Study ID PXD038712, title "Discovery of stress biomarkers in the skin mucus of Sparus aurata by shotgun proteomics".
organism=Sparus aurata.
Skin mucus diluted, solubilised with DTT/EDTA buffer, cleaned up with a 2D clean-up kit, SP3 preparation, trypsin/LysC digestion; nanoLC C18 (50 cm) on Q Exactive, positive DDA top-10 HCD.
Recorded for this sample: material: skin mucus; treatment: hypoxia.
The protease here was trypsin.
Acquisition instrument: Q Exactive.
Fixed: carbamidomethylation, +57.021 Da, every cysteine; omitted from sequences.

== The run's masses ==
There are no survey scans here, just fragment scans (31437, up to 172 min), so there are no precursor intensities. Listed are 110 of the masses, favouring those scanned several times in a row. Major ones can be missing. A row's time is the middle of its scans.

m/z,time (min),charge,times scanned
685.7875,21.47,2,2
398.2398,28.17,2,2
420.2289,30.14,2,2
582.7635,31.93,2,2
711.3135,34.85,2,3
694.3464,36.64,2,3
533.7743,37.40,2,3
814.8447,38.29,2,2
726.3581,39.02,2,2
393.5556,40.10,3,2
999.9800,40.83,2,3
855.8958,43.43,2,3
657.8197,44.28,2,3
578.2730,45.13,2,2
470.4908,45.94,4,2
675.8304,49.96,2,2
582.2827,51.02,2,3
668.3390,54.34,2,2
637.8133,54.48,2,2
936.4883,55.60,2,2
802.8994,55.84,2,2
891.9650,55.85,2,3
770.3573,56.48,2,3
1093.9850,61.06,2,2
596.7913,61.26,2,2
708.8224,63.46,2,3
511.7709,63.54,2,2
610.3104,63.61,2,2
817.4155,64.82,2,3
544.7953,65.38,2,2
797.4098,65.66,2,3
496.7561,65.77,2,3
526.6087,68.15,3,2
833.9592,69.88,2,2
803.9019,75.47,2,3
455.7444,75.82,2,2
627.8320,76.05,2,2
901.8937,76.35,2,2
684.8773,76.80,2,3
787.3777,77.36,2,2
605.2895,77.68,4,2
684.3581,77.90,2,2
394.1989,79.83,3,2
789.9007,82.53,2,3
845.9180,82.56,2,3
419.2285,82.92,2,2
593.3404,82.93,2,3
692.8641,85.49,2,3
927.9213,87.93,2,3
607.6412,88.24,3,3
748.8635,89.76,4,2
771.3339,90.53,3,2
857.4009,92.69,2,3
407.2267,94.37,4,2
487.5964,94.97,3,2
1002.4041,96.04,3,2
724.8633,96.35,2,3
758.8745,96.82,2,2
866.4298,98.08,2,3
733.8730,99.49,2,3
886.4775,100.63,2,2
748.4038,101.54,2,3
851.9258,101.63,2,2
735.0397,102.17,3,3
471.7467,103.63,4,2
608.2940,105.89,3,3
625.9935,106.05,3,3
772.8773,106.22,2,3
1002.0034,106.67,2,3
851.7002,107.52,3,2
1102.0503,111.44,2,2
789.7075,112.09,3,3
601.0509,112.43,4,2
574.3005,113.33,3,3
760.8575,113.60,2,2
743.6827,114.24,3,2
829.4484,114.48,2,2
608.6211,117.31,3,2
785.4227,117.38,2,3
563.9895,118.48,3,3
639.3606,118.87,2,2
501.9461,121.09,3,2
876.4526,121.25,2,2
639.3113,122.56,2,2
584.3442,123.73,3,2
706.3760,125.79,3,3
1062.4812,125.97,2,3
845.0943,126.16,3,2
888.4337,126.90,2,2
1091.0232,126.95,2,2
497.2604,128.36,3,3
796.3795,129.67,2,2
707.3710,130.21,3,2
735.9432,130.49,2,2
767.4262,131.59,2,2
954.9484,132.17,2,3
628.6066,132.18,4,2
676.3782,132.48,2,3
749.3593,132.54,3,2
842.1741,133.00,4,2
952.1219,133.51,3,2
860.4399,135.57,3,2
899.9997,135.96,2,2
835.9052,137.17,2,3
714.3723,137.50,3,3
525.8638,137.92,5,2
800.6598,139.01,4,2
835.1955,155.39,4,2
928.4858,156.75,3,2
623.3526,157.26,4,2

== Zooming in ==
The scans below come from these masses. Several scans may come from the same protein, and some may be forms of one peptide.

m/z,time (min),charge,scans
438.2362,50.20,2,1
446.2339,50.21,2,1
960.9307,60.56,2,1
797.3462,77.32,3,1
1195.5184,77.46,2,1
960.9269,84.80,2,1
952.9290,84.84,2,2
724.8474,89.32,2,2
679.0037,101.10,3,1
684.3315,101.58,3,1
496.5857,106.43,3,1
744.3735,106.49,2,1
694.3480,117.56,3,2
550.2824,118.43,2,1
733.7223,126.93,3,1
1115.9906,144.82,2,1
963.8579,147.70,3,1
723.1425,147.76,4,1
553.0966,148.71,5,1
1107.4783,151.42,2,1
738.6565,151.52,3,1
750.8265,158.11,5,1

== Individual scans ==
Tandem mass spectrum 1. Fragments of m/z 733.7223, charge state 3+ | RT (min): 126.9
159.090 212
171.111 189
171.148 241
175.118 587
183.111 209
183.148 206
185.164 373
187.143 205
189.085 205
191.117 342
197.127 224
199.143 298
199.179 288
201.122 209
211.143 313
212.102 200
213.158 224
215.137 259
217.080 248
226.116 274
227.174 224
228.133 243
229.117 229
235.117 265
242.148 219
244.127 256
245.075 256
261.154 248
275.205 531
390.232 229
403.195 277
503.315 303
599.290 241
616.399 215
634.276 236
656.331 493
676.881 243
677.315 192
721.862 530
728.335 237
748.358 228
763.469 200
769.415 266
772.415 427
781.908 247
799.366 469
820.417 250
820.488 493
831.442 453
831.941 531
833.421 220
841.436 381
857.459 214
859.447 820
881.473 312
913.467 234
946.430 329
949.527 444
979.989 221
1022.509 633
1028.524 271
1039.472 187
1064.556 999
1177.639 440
Assignment: KLGGSLTDSYLDEGFLLDKK - 0.99
Protein: T-complex protein 1 subunit beta (CCT2, A0A671W8P1)
Peak labels:
228.13 int LGG
275.21 y2
390.23 y3
503.32 y4
616.40 y5
763.47 y6
772.42 b8
820.49 y7
841.44 b9-H2O
859.45 b9
913.47 y16-H2O++
949.53 y8
1022.51 b10
1064.56 y9
1177.64 y10

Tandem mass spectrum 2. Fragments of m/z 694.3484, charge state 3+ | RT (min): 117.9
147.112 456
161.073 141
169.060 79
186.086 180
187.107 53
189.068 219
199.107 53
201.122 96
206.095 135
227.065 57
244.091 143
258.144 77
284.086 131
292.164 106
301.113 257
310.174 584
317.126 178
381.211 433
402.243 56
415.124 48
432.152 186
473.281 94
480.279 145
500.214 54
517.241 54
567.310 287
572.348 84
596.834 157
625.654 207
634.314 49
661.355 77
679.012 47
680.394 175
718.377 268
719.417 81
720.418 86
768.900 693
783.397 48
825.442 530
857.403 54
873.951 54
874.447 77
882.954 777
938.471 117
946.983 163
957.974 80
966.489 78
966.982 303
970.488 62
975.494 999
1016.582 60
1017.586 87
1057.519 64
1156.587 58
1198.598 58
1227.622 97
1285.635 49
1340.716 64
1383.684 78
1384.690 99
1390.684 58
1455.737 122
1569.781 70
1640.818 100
Assignment: MGQDLTNEERNLLSVAYK - 0.99
Protein: 14-3-3 domain-containing protein (ywhaq, A0A671YNB7)
Peak labels:
147.11 y1
161.07 a2
186.09 int GQ
187.11 int SV
189.07 b2
201.12 int LS
244.09 int QD
258.14 int SVA
292.16 y2-H2O
301.11 int GQD
310.17 y2
317.13 b3
381.21 y3
415.12 b4-NH3
432.15 b4
480.28 y4
567.31 y5
596.83 y10++
661.36 y11++
680.39 y6
718.38 y12++
768.90 y13++
825.44 y14++
873.95 y15-H2O++
874.45 y15-NH3++
882.95 y15++
938.47 y16-NH3++
946.98 y16++
966.49 y17-H2O++
966.98 y17-NH3++
975.49 y17++

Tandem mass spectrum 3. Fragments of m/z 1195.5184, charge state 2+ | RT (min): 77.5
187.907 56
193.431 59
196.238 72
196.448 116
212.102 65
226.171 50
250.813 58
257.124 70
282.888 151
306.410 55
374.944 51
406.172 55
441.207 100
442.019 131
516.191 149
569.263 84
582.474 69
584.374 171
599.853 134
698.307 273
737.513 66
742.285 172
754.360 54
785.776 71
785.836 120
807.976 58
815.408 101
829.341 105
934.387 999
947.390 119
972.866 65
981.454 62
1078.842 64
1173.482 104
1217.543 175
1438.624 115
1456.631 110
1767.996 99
Assignment: SGISSPSDESPEPSVPASGQQEMS - 0.60 or something else - 0.40
Protein: Protein farnesyltransferase/geranylgeranyltransferase type-1 subunit alpha (FNTA, A0A671YB80), if the peptide is right
Peak labels:
441.21 int PASGQ
516.19 int PSDES
569.26 int PASGQQ
934.39 y9
947.39 b10
1173.48 b12
1217.54 y12
1438.62 b15-H2O
1456.63 b15

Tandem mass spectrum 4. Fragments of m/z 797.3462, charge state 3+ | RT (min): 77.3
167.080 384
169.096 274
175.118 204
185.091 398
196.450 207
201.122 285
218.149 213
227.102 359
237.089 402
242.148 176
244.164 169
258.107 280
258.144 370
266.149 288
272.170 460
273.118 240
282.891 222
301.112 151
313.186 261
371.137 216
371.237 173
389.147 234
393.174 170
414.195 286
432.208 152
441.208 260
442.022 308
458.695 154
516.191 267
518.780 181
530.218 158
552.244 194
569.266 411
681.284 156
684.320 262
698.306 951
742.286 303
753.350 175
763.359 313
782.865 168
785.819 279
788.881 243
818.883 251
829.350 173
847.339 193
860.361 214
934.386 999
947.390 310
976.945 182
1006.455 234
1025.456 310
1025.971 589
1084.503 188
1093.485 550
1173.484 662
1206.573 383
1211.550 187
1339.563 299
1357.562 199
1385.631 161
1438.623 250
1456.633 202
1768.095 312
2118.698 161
Assignment: SGISSPSDESPEPSVPASGQQEMS - 0.90
Protein: Protein farnesyltransferase/geranylgeranyltransferase type-1 subunit alpha (FNTA, A0A671YB80)
Peak labels:
237.09 y2
258.14 b3
273.12 int SGQ
371.14 int QEM-H2O
389.15 int QEM
414.20 b5-H2O
432.21 b5
441.21 int PASGQ
516.19 int PSDES
569.27 int PASGQQ
860.36 b9
934.39 y9
947.39 b10
1173.48 b12
1339.56 b14-H2O
1357.56 b14
1438.62 b15-H2O
1456.63 b15
Another precursor seems to contribute: GGGEIPHHQPSNPGQAAYQPPAASQNYHCEPTPEPVR, charge 5, m/z 795.97; its peaks: y1 175.12, b4 301.11, y3 371.24, y9 1084.50, b12 1211.55

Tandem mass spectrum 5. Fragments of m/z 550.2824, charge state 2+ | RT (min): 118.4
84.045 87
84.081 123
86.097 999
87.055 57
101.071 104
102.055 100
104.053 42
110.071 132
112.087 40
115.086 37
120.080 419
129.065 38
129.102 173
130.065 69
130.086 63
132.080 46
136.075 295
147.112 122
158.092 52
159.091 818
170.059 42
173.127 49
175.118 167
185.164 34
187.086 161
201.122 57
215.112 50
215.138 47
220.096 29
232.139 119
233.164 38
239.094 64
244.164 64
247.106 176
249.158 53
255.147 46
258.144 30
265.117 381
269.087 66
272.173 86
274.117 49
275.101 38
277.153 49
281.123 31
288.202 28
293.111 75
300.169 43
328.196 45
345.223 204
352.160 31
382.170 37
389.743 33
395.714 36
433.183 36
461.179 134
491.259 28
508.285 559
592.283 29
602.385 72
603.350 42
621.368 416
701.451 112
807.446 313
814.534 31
Assignment: EYWLYLGR - 0.99
Protein: Protein farnesyltransferase/geranylgeranyltransferase type-1 subunit alpha (FNTA, A0A671YB80)
Peak labels:
84.05 immonium E-H2O
86.10 immonium L/I
102.06 a1
112.09 immonium R-NH3
136.08 immonium Y
158.09 y1-NH3
159.09 immonium W
175.12 y1
215.11 y2-NH3
232.14 y2
249.16 int LY-CO
265.12 a2
272.17 int WL-CO
275.10 b2-H2O
277.15 int LY
293.11 b2
300.17 int WL
328.20 y3-NH3
345.22 y3
395.71 y6-NH3++
461.18 b3-H2O
491.26 y4-NH3
508.29 y4
621.37 y5
807.45 y6

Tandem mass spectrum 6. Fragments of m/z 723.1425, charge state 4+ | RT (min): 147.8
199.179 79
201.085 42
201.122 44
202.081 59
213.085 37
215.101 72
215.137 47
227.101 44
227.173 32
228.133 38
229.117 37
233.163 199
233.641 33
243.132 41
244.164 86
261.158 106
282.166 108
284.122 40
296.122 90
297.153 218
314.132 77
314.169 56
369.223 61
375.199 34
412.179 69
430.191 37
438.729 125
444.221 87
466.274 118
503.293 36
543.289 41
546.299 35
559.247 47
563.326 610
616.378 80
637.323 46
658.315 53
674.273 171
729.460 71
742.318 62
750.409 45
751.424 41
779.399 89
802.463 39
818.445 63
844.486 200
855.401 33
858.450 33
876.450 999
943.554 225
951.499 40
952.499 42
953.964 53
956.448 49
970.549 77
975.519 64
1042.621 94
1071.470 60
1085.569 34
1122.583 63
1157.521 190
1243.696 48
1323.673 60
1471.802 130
Assignment: KFIGGIIDVVSNIDPAQFVPSEPPPPR - 0.99
Protein: Calpain small 1a (capns1a, U5YQT2)
Peak labels:
199.18 int II-CO
201.12 int ID-CO
202.08 int SN
213.09 int DP
215.10 int DV
227.10 int EP
227.17 int II
228.13 int NI
229.12 int ID
233.16 int FI-CO
233.64 y4++
261.16 int FI
282.17 y5++
284.12 int DPA
296.12 int PSE-H2O
297.15 int PAQ
314.13 int PSE
314.17 int DVV
369.22 y3
375.20 int QFV
412.18 int DPAQ
430.19 int SNID
438.73 y8++
444.22 int PAQF
466.27 y4
503.29 b5
543.29 int PAQFV
546.30 y5-NH3
563.33 y5
616.38 b6
729.46 b7
779.40 y7
844.49 b8
876.45 y8
943.55 b9
975.52 y9
1042.62 b10
1122.58 y10
1243.70 b12
1471.80 b14

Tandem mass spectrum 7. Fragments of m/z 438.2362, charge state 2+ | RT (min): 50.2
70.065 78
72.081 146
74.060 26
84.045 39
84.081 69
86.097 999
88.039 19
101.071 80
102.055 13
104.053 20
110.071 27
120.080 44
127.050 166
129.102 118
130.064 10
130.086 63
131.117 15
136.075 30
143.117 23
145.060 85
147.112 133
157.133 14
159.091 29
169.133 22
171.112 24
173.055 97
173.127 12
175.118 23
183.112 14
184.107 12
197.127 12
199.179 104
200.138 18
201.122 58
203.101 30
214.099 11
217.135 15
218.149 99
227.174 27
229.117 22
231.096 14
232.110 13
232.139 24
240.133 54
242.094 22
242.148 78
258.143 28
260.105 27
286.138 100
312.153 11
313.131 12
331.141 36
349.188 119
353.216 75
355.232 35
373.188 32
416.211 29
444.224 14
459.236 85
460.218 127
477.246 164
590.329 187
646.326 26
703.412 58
Assignment: GDLIQMAK - 0.99
Protein: 14-3-3 domain-containing protein (ywhaq, A0A671YNB7)
Peak labels:
84.05 immonium Q-NH3
84.08 immonium K-NH3
86.10 immonium L/I
88.04 immonium D
101.07 immonium Q
104.05 immonium M
129.10 y1-H2O
130.09 y1-NH3
145.06 a2
147.11 y1
173.06 b2
199.18 int LI-CO
200.14 y2-H2O
201.12 y2-NH3
218.15 y2
227.17 int LI
229.12 int DL
232.11 int QM-CO
242.15 int IQ
258.14 a3
260.11 int QM
286.14 b3
331.14 int QMA
349.19 y3
355.23 int LIQ
373.19 int IQM
444.22 int IQMA
459.24 y4-H2O
460.22 y4-NH3
477.25 y4
590.33 y5
703.41 y6

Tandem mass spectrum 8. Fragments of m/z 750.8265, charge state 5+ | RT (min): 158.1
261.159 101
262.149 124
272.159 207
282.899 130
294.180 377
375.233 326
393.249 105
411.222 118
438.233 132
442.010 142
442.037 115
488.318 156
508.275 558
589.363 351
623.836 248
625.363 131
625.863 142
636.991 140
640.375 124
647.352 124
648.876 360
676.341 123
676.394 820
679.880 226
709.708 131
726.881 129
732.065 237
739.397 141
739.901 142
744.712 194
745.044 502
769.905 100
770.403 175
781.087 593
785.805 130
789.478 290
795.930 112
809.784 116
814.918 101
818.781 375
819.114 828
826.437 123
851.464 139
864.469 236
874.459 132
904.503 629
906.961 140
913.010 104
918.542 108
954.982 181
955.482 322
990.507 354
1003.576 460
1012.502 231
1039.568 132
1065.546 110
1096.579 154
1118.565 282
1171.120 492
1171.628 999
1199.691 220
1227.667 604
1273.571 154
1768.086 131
Assignment: TLYVHLHPGLNLGGGSQPRPVFIPPVVDLSTLISR - 0.90
Protein: Bifunctional coenzyme A synthase (COASY, A0A671YIP6)
Peak labels:
261.16 int FI
262.15 y2
294.18 int PPV
375.23 y3
393.25 int PPVV
411.22 int PVVD
488.32 y4
508.28 int PPVVD
589.36 y5
648.88 y12++
676.39 y6
679.88 b12++
732.07 b21+++
781.09 b22+++
789.48 y7
818.78 b23+++
819.11 b23+++ isotope
864.47 b7
904.50 y8
1003.58 y9
1171.12 b22++
1171.63 b22++ isotope
1199.69 y11
1227.67 b23++

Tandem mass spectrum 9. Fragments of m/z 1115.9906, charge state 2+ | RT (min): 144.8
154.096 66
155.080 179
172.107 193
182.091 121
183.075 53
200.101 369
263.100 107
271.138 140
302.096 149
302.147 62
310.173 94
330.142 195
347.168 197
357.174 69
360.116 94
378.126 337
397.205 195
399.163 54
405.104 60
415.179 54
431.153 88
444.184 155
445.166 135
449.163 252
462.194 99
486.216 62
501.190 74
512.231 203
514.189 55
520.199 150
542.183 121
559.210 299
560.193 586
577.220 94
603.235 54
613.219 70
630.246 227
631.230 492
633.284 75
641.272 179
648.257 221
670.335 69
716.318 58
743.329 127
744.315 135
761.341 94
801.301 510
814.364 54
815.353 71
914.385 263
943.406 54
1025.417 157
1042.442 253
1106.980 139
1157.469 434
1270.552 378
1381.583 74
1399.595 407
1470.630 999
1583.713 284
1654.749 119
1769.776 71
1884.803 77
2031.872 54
Assignment: QAFDDAIAELDQLCEDSYK - 0.99
Protein: 14-3-3 domain-containing protein (ywhaq, A0A671YNB7)
Peak labels:
172.11 a2
182.09 b2-H2O
183.08 b2-NH3
200.10 b2
263.10 int FD
302.10 int DDA
310.17 y2
330.14 b3-NH3
347.17 b3
357.17 int LDQ
378.13 int FDD
397.21 y3
405.10 int CED
415.18 int DDAI
444.18 b4-H2O
445.17 b4-NH3
449.16 int AFDD
462.19 b4
486.22 int ELDQ
512.23 y4
559.21 b5-H2O
560.19 b5-NH3
577.22 b5
630.25 b6-H2O
631.23 b6-NH3
641.27 y5
648.26 b6
743.33 b7-H2O
744.32 b7-NH3
761.34 b7
801.30 y6
814.36 b8-H2O
815.35 b8-NH3
914.39 y7
943.41 b9-H2O
1025.42 y8-NH3
1042.44 y8
1106.98 parent-H2O++
1157.47 y9
1270.55 y10
1381.58 y11-H2O
1399.60 y11
1470.63 y12
1583.71 y13
1654.75 y14
1769.78 y15
1884.80 y16
2031.87 y17

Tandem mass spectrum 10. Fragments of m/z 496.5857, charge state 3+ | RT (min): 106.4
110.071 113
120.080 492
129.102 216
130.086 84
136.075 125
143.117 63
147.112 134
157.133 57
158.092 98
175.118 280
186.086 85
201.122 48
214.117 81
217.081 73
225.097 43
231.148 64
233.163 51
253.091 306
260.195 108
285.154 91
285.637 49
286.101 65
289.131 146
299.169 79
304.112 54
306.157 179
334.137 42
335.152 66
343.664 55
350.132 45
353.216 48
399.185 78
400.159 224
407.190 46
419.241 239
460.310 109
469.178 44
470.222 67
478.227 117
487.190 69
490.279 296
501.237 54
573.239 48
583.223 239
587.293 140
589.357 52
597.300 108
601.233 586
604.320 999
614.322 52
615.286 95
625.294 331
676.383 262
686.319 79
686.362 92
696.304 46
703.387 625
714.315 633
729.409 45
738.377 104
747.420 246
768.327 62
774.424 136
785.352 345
Assignment: DHFSNLAVNAIMR - 0.99
Protein: T-complex protein 1 subunit beta (CCT2, A0A671W8P1)
Peak labels:
110.07 immonium H
120.08 immonium F
158.09 y1-NH3
175.12 y1
186.09 int NA
214.12 int VN
225.10 a2
253.09 b2
285.15 int AVN
289.13 y2-NH3
299.17 int NLA
306.16 y2
400.16 b3
419.24 y3
469.18 b4-H2O
487.19 b4
490.28 y4
573.24 a5
583.22 b5-H2O
587.29 y5-NH3
601.23 b5
604.32 y5
686.32 a6
686.36 y6-NH3
696.30 b6-H2O
703.39 y6
714.32 b6
768.33 b7-NH3
774.42 y7
785.35 b7
Another precursor seems to contribute: KYDAFLASESLIK, charge 3, m/z 495.60; its peaks: y1 147.11, y2 260.20, b3 407.19, y4 460.31, b4 478.23, b5 625.29, y6 676.38, b6 738.38, y7 747.42

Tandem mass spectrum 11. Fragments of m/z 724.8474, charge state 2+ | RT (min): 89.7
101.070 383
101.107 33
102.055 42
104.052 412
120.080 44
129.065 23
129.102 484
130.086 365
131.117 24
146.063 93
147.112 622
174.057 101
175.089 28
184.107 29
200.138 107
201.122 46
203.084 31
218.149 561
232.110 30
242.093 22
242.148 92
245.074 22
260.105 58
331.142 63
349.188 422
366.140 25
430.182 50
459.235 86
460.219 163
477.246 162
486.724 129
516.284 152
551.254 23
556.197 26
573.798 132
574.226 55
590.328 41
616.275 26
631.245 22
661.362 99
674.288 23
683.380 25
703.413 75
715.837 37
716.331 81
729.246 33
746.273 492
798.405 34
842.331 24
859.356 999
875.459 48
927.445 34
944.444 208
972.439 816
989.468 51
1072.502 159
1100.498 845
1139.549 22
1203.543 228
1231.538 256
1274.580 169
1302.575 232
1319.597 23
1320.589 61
Against scan 7, the neutral mass is about 573.22 Da heavier. Shared peaks include that scan's y1, y2, y3, y4, y5 and y6. Moved by the same mass: that scan's b2 to 746.27 (b6 here), b3 to 859.36 (b7 here).
Assignment: (ac)-MEDRGDLIQMAK - 0.99
Protein: 14-3-3 domain-containing protein (ywhaq, A0A671YNB7)
Peak labels:
101.07 immonium Q
101.11 immonium K
102.06 immonium E
104.05 immonium M
129.10 y1-H2O
130.09 y1-NH3
146.06 a1
147.11 y1
174.06 b1
175.09 int MA-CO
200.14 y2-H2O
201.12 y2-NH3
203.08 int MA
218.15 y2
232.11 int QM-CO
242.15 int IQ
245.07 int ED
260.11 int QM
331.14 int QMA
349.19 y3
430.18 b7++
459.24 y4-H2O
460.22 y4-NH3
477.25 y4
486.72 b8++
516.28 y9++
573.80 y10++
574.23 b4
590.33 y5
616.28 b10++
631.25 b5
703.41 y6
715.84 parent-H2O++
716.33 parent-NH3++
729.25 b6-NH3
746.27 b6
842.33 b7-NH3
859.36 b7
875.46 y8
944.44 a8
972.44 b8
1072.50 a9
1100.50 b9
1203.54 a10
1231.54 b10
1274.58 a11
1302.58 b11

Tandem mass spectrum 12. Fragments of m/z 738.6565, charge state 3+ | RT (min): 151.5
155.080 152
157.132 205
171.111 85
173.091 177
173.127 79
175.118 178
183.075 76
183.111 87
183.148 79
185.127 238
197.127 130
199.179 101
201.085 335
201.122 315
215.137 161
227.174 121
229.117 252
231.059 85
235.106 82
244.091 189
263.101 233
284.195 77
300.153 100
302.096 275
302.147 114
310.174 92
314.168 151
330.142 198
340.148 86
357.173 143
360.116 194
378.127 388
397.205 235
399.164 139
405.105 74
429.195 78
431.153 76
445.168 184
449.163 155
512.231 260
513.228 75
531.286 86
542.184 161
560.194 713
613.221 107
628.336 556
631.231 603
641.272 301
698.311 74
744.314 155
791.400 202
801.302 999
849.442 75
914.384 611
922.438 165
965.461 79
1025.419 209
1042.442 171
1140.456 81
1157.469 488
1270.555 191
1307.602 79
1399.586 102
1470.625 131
Compared with scan 9, this peptide measures about 17.02 Da lighter. Shared peaks include that scan's y5, y6, y7, y8, y9, y10, y11 and y12. Shifted by that mass: that scan's b3 to 330.14, b4 to 445.17, b5 to 560.19, b6 to 631.23, b7 to 744.31.
Assignment: (pyro)-QAFDDAIAELDQLCEDSYK - 0.99
Protein: 14-3-3 domain-containing protein (ywhaq, A0A671YNB7)
Peak labels:
155.08 a2
157.13 int AI-CO
173.09 int AE-CO
183.08 b2
185.13 int AI
201.09 int AE
231.06 int DD
235.11 int FD-CO
244.09 int DQ
263.10 int FD
300.15 int DAI
302.10 int DDA
302.15 a3
310.17 y2
314.17 int IAE
330.14 b3
357.17 int LDQ
378.13 int FDD
397.21 y3
405.11 int CED
429.20 int AELD
445.17 b4
449.16 int AFDD
512.23 y4
542.18 b5-H2O
560.19 b5
613.22 b6-H2O
631.23 b6
641.27 y5
744.31 b7
801.30 y6
914.38 y7
1025.42 y8-NH3
1042.44 y8
1157.47 y9
1270.56 y10
1399.59 y11
1470.63 y12
Another precursor seems to contribute: DLYANTVLSGGTTMYPGIADR, charge 3, m/z 739.03; its peaks: y1 175.12, b2 229.12, y5 531.29, y6 628.34, y7 791.40, y8 922.44

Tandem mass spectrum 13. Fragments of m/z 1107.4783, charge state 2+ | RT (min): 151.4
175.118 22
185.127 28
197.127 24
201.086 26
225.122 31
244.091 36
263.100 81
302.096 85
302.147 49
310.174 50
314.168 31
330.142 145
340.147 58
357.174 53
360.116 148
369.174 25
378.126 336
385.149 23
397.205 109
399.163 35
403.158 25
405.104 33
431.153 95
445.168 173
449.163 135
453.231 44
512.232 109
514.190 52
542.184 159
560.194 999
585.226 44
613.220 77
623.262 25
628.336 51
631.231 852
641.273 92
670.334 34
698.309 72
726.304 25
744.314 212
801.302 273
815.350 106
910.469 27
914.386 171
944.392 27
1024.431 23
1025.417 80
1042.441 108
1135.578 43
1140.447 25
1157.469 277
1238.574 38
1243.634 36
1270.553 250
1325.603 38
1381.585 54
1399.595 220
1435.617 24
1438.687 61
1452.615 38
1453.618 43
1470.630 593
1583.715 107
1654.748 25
The same neutral mass as scan 12, in a different charge state and at about the same time. Shared peaks include that scan's y5, y6, y7, y8, y9, y10, y11 and y12.
Assignment: (pyro)-QAFDDAIAELDQLCEDSYK - 0.99
Protein: 14-3-3 domain-containing protein (ywhaq, A0A671YNB7)
Peak labels:
185.13 int AI
201.09 int AE
244.09 int DQ
263.10 int FD
302.10 int DDA
302.15 a3
310.17 y2
314.17 int IAE
330.14 b3
357.17 int LDQ
378.13 int FDD
385.15 int LCE-H2O
397.21 y3
403.16 int LCE
405.10 int CED
445.17 b4
449.16 int AFDD
512.23 y4
542.18 b5-H2O
560.19 b5
613.22 b6-H2O
623.26 y5-H2O
631.23 b6
641.27 y5
726.30 b7-H2O
744.31 b7
801.30 y6
815.35 b8
914.39 y7
944.39 b9
1024.43 y8-H2O
1025.42 y8-NH3
1042.44 y8
1140.45 y9-NH3
1157.47 y9
1270.55 y10
1381.59 y11-H2O
1399.60 y11
1452.62 y12-H2O
1453.62 y12-H2O isotope
1470.63 y12
1583.72 y13
1654.75 y14

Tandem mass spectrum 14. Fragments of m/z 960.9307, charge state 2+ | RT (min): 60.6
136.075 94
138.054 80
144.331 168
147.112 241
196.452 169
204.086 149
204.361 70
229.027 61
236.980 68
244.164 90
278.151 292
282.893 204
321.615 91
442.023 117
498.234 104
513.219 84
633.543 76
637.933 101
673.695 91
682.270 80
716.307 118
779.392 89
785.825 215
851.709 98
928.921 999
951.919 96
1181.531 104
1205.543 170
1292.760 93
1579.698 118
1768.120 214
Assignment: LAEQAERYEDM(ox)AGYMK - 0.90
Protein: 14-3-3 domain-containing protein (ywhaq, A0A671YNB7)
Peak labels:
136.08 immonium Y
147.11 y1
278.15 y2
498.23 y4
716.31 y6
928.92 parent-CH4SO++
951.92 parent-H2O++
1205.54 b10
1579.70 b14-CH4SO

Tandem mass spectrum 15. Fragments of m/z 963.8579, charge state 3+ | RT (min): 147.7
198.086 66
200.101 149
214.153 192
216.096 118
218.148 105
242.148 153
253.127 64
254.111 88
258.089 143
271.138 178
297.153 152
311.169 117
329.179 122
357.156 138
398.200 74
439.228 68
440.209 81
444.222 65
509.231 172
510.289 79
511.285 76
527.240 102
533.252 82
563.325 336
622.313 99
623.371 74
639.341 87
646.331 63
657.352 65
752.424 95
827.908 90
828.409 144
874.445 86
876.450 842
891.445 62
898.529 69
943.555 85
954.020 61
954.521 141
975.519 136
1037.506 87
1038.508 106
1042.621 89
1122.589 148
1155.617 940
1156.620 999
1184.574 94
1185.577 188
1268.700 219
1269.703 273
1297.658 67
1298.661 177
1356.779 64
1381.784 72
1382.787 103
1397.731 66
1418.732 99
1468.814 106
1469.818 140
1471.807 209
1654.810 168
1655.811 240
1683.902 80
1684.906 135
Same neutral mass as scan 6, at another charge and at about the same time. Recurring here: that scan's b9, b10, b14, y5, y8, y9 and y10.
Assignment: KFIGGIIDVVSNIDPAQFVPSEPPPPR - 0.90
Protein: Calpain small 1a (capns1a, U5YQT2)
Peak labels:
297.15 int PAQ
440.21 int NIDP
444.22 int PAQF
563.33 y5
876.45 y8
943.56 b9
975.52 y9
1042.62 b10
1122.59 y10
1356.78 b13
1418.73 y13
1471.81 b14
Another precursor seems to contribute: QAAPCVLFFDELDSIAK, charge 2, m/z 962.48; its peaks: b2 200.10, y2 218.15, b3 271.14, y9 1037.51, y10 1184.57, y11 1297.66

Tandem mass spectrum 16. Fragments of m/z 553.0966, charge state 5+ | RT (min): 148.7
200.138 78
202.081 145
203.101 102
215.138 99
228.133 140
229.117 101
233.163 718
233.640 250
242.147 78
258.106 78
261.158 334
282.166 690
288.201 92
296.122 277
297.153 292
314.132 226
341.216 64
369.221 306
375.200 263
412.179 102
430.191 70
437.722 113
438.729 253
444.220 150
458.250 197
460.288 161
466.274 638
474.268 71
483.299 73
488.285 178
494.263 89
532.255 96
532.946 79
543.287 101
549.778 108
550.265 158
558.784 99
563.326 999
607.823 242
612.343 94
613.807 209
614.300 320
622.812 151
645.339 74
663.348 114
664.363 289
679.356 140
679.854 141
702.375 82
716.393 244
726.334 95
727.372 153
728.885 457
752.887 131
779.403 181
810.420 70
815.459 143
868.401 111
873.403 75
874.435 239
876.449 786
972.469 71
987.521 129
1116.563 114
Compared with scan 6, this peptide measures about 128.09 Da lighter. Recurring here: that scan's y3, y4, y4++, y5, y5++, y7, y8 and y8++. Moved by the same mass: scan 6's b5 to 375.20 (b4 here), b6 to 488.29 (b5 here), b8 to 716.39 (b7 here), b9 to 815.46 (b8 here).
Assignment: FIGGIIDVVSNIDPAQFVPSEPPPPR - 0.90
Protein: Calpain small 1a (capns1a, U5YQT2)
Peak labels:
200.14 int NI-CO
202.08 int SN
228.13 int NI
229.12 int ID
233.16 a2
233.64 y4++
261.16 b2
282.17 y5++
296.12 int PSE-H2O
297.15 int PAQ
314.13 int PSE
341.22 int IGGI
369.22 y3
375.20 b4
412.18 int DPAQ
430.19 int SNID
438.73 y8++
444.22 int PAQF
460.29 a5
466.27 y4
488.29 b5
543.29 int PAQFV
563.33 y5
716.39 b7
779.40 y7
815.46 b8
876.45 y8

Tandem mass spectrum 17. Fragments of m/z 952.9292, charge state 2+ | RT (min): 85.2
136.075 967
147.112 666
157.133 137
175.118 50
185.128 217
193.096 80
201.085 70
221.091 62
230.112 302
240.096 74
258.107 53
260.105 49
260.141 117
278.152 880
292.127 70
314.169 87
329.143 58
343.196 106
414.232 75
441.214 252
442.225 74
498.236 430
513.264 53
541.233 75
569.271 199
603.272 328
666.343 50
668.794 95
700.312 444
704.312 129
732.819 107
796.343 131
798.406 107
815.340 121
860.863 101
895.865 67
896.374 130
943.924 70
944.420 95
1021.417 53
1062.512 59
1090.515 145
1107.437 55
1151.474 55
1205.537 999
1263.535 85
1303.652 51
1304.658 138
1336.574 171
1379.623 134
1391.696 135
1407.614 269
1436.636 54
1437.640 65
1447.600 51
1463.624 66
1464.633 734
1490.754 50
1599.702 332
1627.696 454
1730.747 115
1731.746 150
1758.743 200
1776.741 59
Against scan 14, the neutral mass is about 16.00 Da lighter. The peaks in common include that scan's b10, y1, y2 and y4. Shifted by that mass: that scan's y6 to 700.31.
Assignment: LAEQAERYEDMAGYMK - 0.99
Protein: 14-3-3 domain-containing protein (ywhaq, A0A671YNB7)
Peak labels:
136.08 immonium Y
147.11 y1
157.13 a2
185.13 b2
193.10 int GY-CO
201.09 int AE
221.09 int GY
230.11 int EQ-CO
240.10 int EQ-H2O
258.11 int EQ
260.11 int MAG
260.14 y2-H2O
278.15 y2
292.13 int AGY
314.17 b3
329.14 int AEQ
414.23 a4
441.21 y3
442.23 b4
498.24 y4
513.26 b5
569.27 y5
603.27 b10++
668.79 b11++
700.31 y6
704.31 b12++
732.82 b13++
796.34 y13++
798.41 b7
815.34 y7
860.86 y14++
896.37 y15++
943.92 parent-H2O++
944.42 parent-NH3++
1062.51 a9
1090.52 b9
1107.44 y9
1205.54 b10
1263.54 y10
1336.57 b11
1379.62 a12
1407.61 b12
1436.64 a13
1437.64 a13 isotope
1447.60 b13-NH3
1463.62 y12
1464.63 b13
1599.70 a14
1627.70 b14
1730.75 a15
1731.75 a15 isotope
1758.74 b15

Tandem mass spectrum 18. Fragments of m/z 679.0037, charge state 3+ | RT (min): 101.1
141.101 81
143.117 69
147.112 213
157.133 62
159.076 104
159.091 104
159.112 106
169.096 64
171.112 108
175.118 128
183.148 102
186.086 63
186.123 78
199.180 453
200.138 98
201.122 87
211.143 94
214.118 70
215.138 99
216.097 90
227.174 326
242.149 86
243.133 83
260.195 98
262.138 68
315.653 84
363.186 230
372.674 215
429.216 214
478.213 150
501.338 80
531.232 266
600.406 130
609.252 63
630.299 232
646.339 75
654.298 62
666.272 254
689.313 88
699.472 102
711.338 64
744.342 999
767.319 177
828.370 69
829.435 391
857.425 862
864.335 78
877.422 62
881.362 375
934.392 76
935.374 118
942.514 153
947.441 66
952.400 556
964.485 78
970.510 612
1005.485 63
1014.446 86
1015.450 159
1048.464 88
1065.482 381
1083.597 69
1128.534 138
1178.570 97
Assignment: RMENVNILIANTGMDTDK - 0.99
Protein: T-complex protein 1 subunit beta (CCT2, A0A671W8P1)
Peak labels:
147.11 y1
159.08 int TG
186.09 int AN
186.12 int NV-CO
199.18 int IL-CO
214.12 int NV
216.10 int NT
227.17 int IL
262.14 y2
315.65 b5++
363.19 y3
372.67 b6++
429.22 b7++
478.21 y4
531.23 b4
609.25 y5
630.30 b5
666.27 y6
744.34 b6
767.32 y7
829.44 a7
857.43 b7
864.34 y8-NH3
881.36 y8
934.39 y9-H2O
935.37 y9-NH3
942.51 a8
952.40 y9
970.51 b8
1048.46 y10-NH3
1065.48 y10
1083.60 b9
1178.57 y11

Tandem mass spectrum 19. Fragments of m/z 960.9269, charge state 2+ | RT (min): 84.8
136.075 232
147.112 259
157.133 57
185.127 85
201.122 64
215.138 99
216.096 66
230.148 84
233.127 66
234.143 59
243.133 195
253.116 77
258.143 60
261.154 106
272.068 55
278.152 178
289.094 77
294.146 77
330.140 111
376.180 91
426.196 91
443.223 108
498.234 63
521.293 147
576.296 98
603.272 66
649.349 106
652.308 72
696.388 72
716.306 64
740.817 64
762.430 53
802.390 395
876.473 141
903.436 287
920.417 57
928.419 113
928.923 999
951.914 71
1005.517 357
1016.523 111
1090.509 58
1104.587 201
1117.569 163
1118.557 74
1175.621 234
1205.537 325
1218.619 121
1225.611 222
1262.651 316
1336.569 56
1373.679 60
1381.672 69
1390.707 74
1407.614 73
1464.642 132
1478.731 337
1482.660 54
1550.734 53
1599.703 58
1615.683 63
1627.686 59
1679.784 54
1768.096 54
Same precursor as scan 14, but 24 min later. A modification may sit on another residue here, which would move the fragments between the two sites. Recurring here: scan 14's b10, y1 and y6.
Assignment: LAEQAERYEDMAGYM(ox)K - 0.95
Protein: 14-3-3 domain-containing protein (ywhaq, A0A671YNB7)
Peak labels:
136.08 immonium Y
147.11 y1
157.13 a2
185.13 b2
230.15 y2-CH4SO
294.15 y2
603.27 b10++
652.31 y6-CH4SO
716.31 y6
928.92 parent-CH4SO++
951.91 parent-H2O++
1090.51 b9
1205.54 b10
1336.57 b11
1407.61 b12
1464.64 b13
1599.70 a14
1627.69 b14

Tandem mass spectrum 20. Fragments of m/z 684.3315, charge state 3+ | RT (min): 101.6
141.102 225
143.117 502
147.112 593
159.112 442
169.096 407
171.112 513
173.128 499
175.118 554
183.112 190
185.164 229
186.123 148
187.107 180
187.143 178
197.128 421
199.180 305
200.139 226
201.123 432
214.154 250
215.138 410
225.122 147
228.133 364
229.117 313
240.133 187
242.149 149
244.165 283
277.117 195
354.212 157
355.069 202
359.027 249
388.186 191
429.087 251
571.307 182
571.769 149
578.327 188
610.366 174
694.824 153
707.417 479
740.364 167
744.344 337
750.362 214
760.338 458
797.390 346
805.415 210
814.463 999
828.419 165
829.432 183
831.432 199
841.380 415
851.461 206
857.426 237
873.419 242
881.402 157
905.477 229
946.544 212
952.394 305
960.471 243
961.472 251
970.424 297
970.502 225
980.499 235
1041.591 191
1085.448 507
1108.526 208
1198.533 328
Assignment: RM(ox)ENVNILIANTGMDTDK - 0.30 or RMENVNILIANTGM(ox)DTDK - 0.30 or something else - 0.40
Positional isomers that this scan does not fully resolve.
Protein: T-complex protein 1 subunit beta (CCT2, A0A671W8P1), if the peptide is right
Peak labels for the first candidate:
147.11 y1
760.34 b6
873.42 b7
952.39 y9
Another precursor seems to contribute: AVLDEGGFFEER, charge 2, m/z 684.83; its peaks: b2 171.11, y1 175.12, y7 841.38, y8 970.42, y9 1085.45, y10 1198.53

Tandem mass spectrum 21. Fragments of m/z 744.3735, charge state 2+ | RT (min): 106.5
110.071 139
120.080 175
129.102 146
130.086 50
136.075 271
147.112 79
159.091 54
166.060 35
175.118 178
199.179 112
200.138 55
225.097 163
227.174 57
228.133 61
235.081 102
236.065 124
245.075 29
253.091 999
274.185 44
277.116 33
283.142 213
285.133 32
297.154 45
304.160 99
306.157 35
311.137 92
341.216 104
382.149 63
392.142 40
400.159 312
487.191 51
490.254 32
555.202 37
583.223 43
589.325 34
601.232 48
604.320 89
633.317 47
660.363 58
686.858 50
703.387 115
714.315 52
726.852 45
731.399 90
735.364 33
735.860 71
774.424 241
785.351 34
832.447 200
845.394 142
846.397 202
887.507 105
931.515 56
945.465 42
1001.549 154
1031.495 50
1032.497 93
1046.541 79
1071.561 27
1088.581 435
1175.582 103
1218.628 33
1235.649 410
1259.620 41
The same neutral mass as scan 10, in a different charge state and at about the same time. Shared peaks include that scan's b5, b6, b7, y1, y2, y5, y6 and y7.
Assignment: DHFSNLAVNAIMR - 0.99
Protein: T-complex protein 1 subunit beta (CCT2, A0A671W8P1)
Peak labels:
110.07 immonium H
120.08 immonium F
175.12 y1
200.14 int NL-CO
225.10 a2
228.13 int NL
235.08 b2-H2O
253.09 b2
285.13 int HF
306.16 y2
382.15 b3-H2O
400.16 b3
487.19 b4
583.22 b5-H2O
601.23 b5
604.32 y5
686.86 y12++
703.39 y6
714.32 b6
735.36 parent-H2O++
735.86 parent-NH3++
774.42 y7
785.35 b7
887.51 y8
1001.55 y9
1071.56 y10-NH3
1088.58 y10
1218.63 y11-NH3
1235.65 y11

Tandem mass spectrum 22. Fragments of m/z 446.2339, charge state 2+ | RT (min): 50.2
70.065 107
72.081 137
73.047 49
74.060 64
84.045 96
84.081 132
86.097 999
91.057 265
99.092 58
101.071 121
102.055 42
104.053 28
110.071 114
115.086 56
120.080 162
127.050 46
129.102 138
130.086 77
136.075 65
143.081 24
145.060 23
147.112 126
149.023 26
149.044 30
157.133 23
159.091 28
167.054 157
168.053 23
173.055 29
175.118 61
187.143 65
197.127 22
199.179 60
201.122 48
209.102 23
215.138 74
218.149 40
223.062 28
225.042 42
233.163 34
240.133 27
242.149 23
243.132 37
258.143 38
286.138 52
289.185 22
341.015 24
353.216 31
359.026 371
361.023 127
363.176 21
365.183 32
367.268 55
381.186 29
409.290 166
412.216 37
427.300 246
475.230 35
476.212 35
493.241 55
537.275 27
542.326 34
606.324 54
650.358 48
Against scan 7, this peptide measures about 16.00 Da heavier. Recurring here: scan 7's b2, b3, y1 and y2. Moved by the same mass: scan 7's y3 to 365.18, y4 to 493.24, y5 to 606.32.
Assignment: GDLIQM(ox)AK - 0.99
Protein: 14-3-3 domain-containing protein (ywhaq, A0A671YNB7)
Peak labels:
84.05 immonium Q-NH3
84.08 immonium K-NH3
86.10 immonium L/I
101.07 immonium Q
104.05 immonium M
129.10 y1-H2O
130.09 y1-NH3
145.06 a2
147.11 y1
173.06 b2
201.12 y2-NH3
218.15 y2
258.14 a3
286.14 b3
365.18 y3
475.23 y4-H2O
476.21 y4-NH3
493.24 y4
542.33 y5-CH4SO
606.32 y5

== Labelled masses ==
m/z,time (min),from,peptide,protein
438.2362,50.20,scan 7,GDLIQMAK,ywhaq
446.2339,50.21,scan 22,GDLIQM(ox)AK,ywhaq
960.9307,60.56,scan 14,LAEQAERYEDM(ox)AGYMK,ywhaq
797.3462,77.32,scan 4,SGISSPSDESPEPSVPASGQQEMS,FNTA
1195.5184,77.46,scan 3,SGISSPSDESPEPSVPASGQQEMS (uncertain),"FNTA, if the peptide is right"
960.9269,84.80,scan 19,LAEQAERYEDMAGYM(ox)K,ywhaq
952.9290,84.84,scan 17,LAEQAERYEDMAGYMK,ywhaq
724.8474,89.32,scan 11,(ac)-MEDRGDLIQMAK,ywhaq
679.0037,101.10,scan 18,RMENVNILIANTGMDTDK,CCT2
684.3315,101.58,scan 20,RM(ox)ENVNILIANTGMDTDK (only a guess),"CCT2, if the peptide is right"
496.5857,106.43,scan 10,DHFSNLAVNAIMR,CCT2
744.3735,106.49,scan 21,DHFSNLAVNAIMR,CCT2
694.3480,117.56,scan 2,MGQDLTNEERNLLSVAYK,ywhaq
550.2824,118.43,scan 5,EYWLYLGR,FNTA
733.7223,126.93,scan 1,KLGGSLTDSYLDEGFLLDKK,CCT2
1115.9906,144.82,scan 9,QAFDDAIAELDQLCEDSYK,ywhaq
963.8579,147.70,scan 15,KFIGGIIDVVSNIDPAQFVPSEPPPPR,capns1a
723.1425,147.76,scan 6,KFIGGIIDVVSNIDPAQFVPSEPPPPR,capns1a
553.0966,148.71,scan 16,FIGGIIDVVSNIDPAQFVPSEPPPPR,capns1a
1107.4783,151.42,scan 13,(pyro)-QAFDDAIAELDQLCEDSYK,ywhaq
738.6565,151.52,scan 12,(pyro)-QAFDDAIAELDQLCEDSYK,ywhaq
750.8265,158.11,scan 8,TLYVHLHPGLNLGGGSQPRPVFIPPVVDLSTLISR,COASY

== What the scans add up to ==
- Scans 1, 10, 18 and 21: 3 peptides of T-complex protein 1 subunit beta (CCT2, A0A671W8P1). These scans cover residues 177-189, 204-223 and 231-248 of its 535 residues. Scan 20 may belong here too.
- Scans 2, 7, 9, 11, 12, 13, 14, 17, 19 and 22: 5 peptides of 14-3-3 domain-containing protein (ywhaq, A0A671YNB7). These scans cover residues 1-28, 33-50 and 212-230 of its 267 residues.
- Scans 4 and 5: 2 peptides of Protein farnesyltransferase/geranylgeranyltransferase type-1 subunit alpha (FNTA, A0A671YB80). These scans cover residues 337-344 and 350-373 of its 373 residues. Scan 3 may belong here too.
- Scans 6, 15 and 16: 2 peptides of Calpain small 1a (capns1a, U5YQT2). These scans cover residues 6-32 of its 216 residues.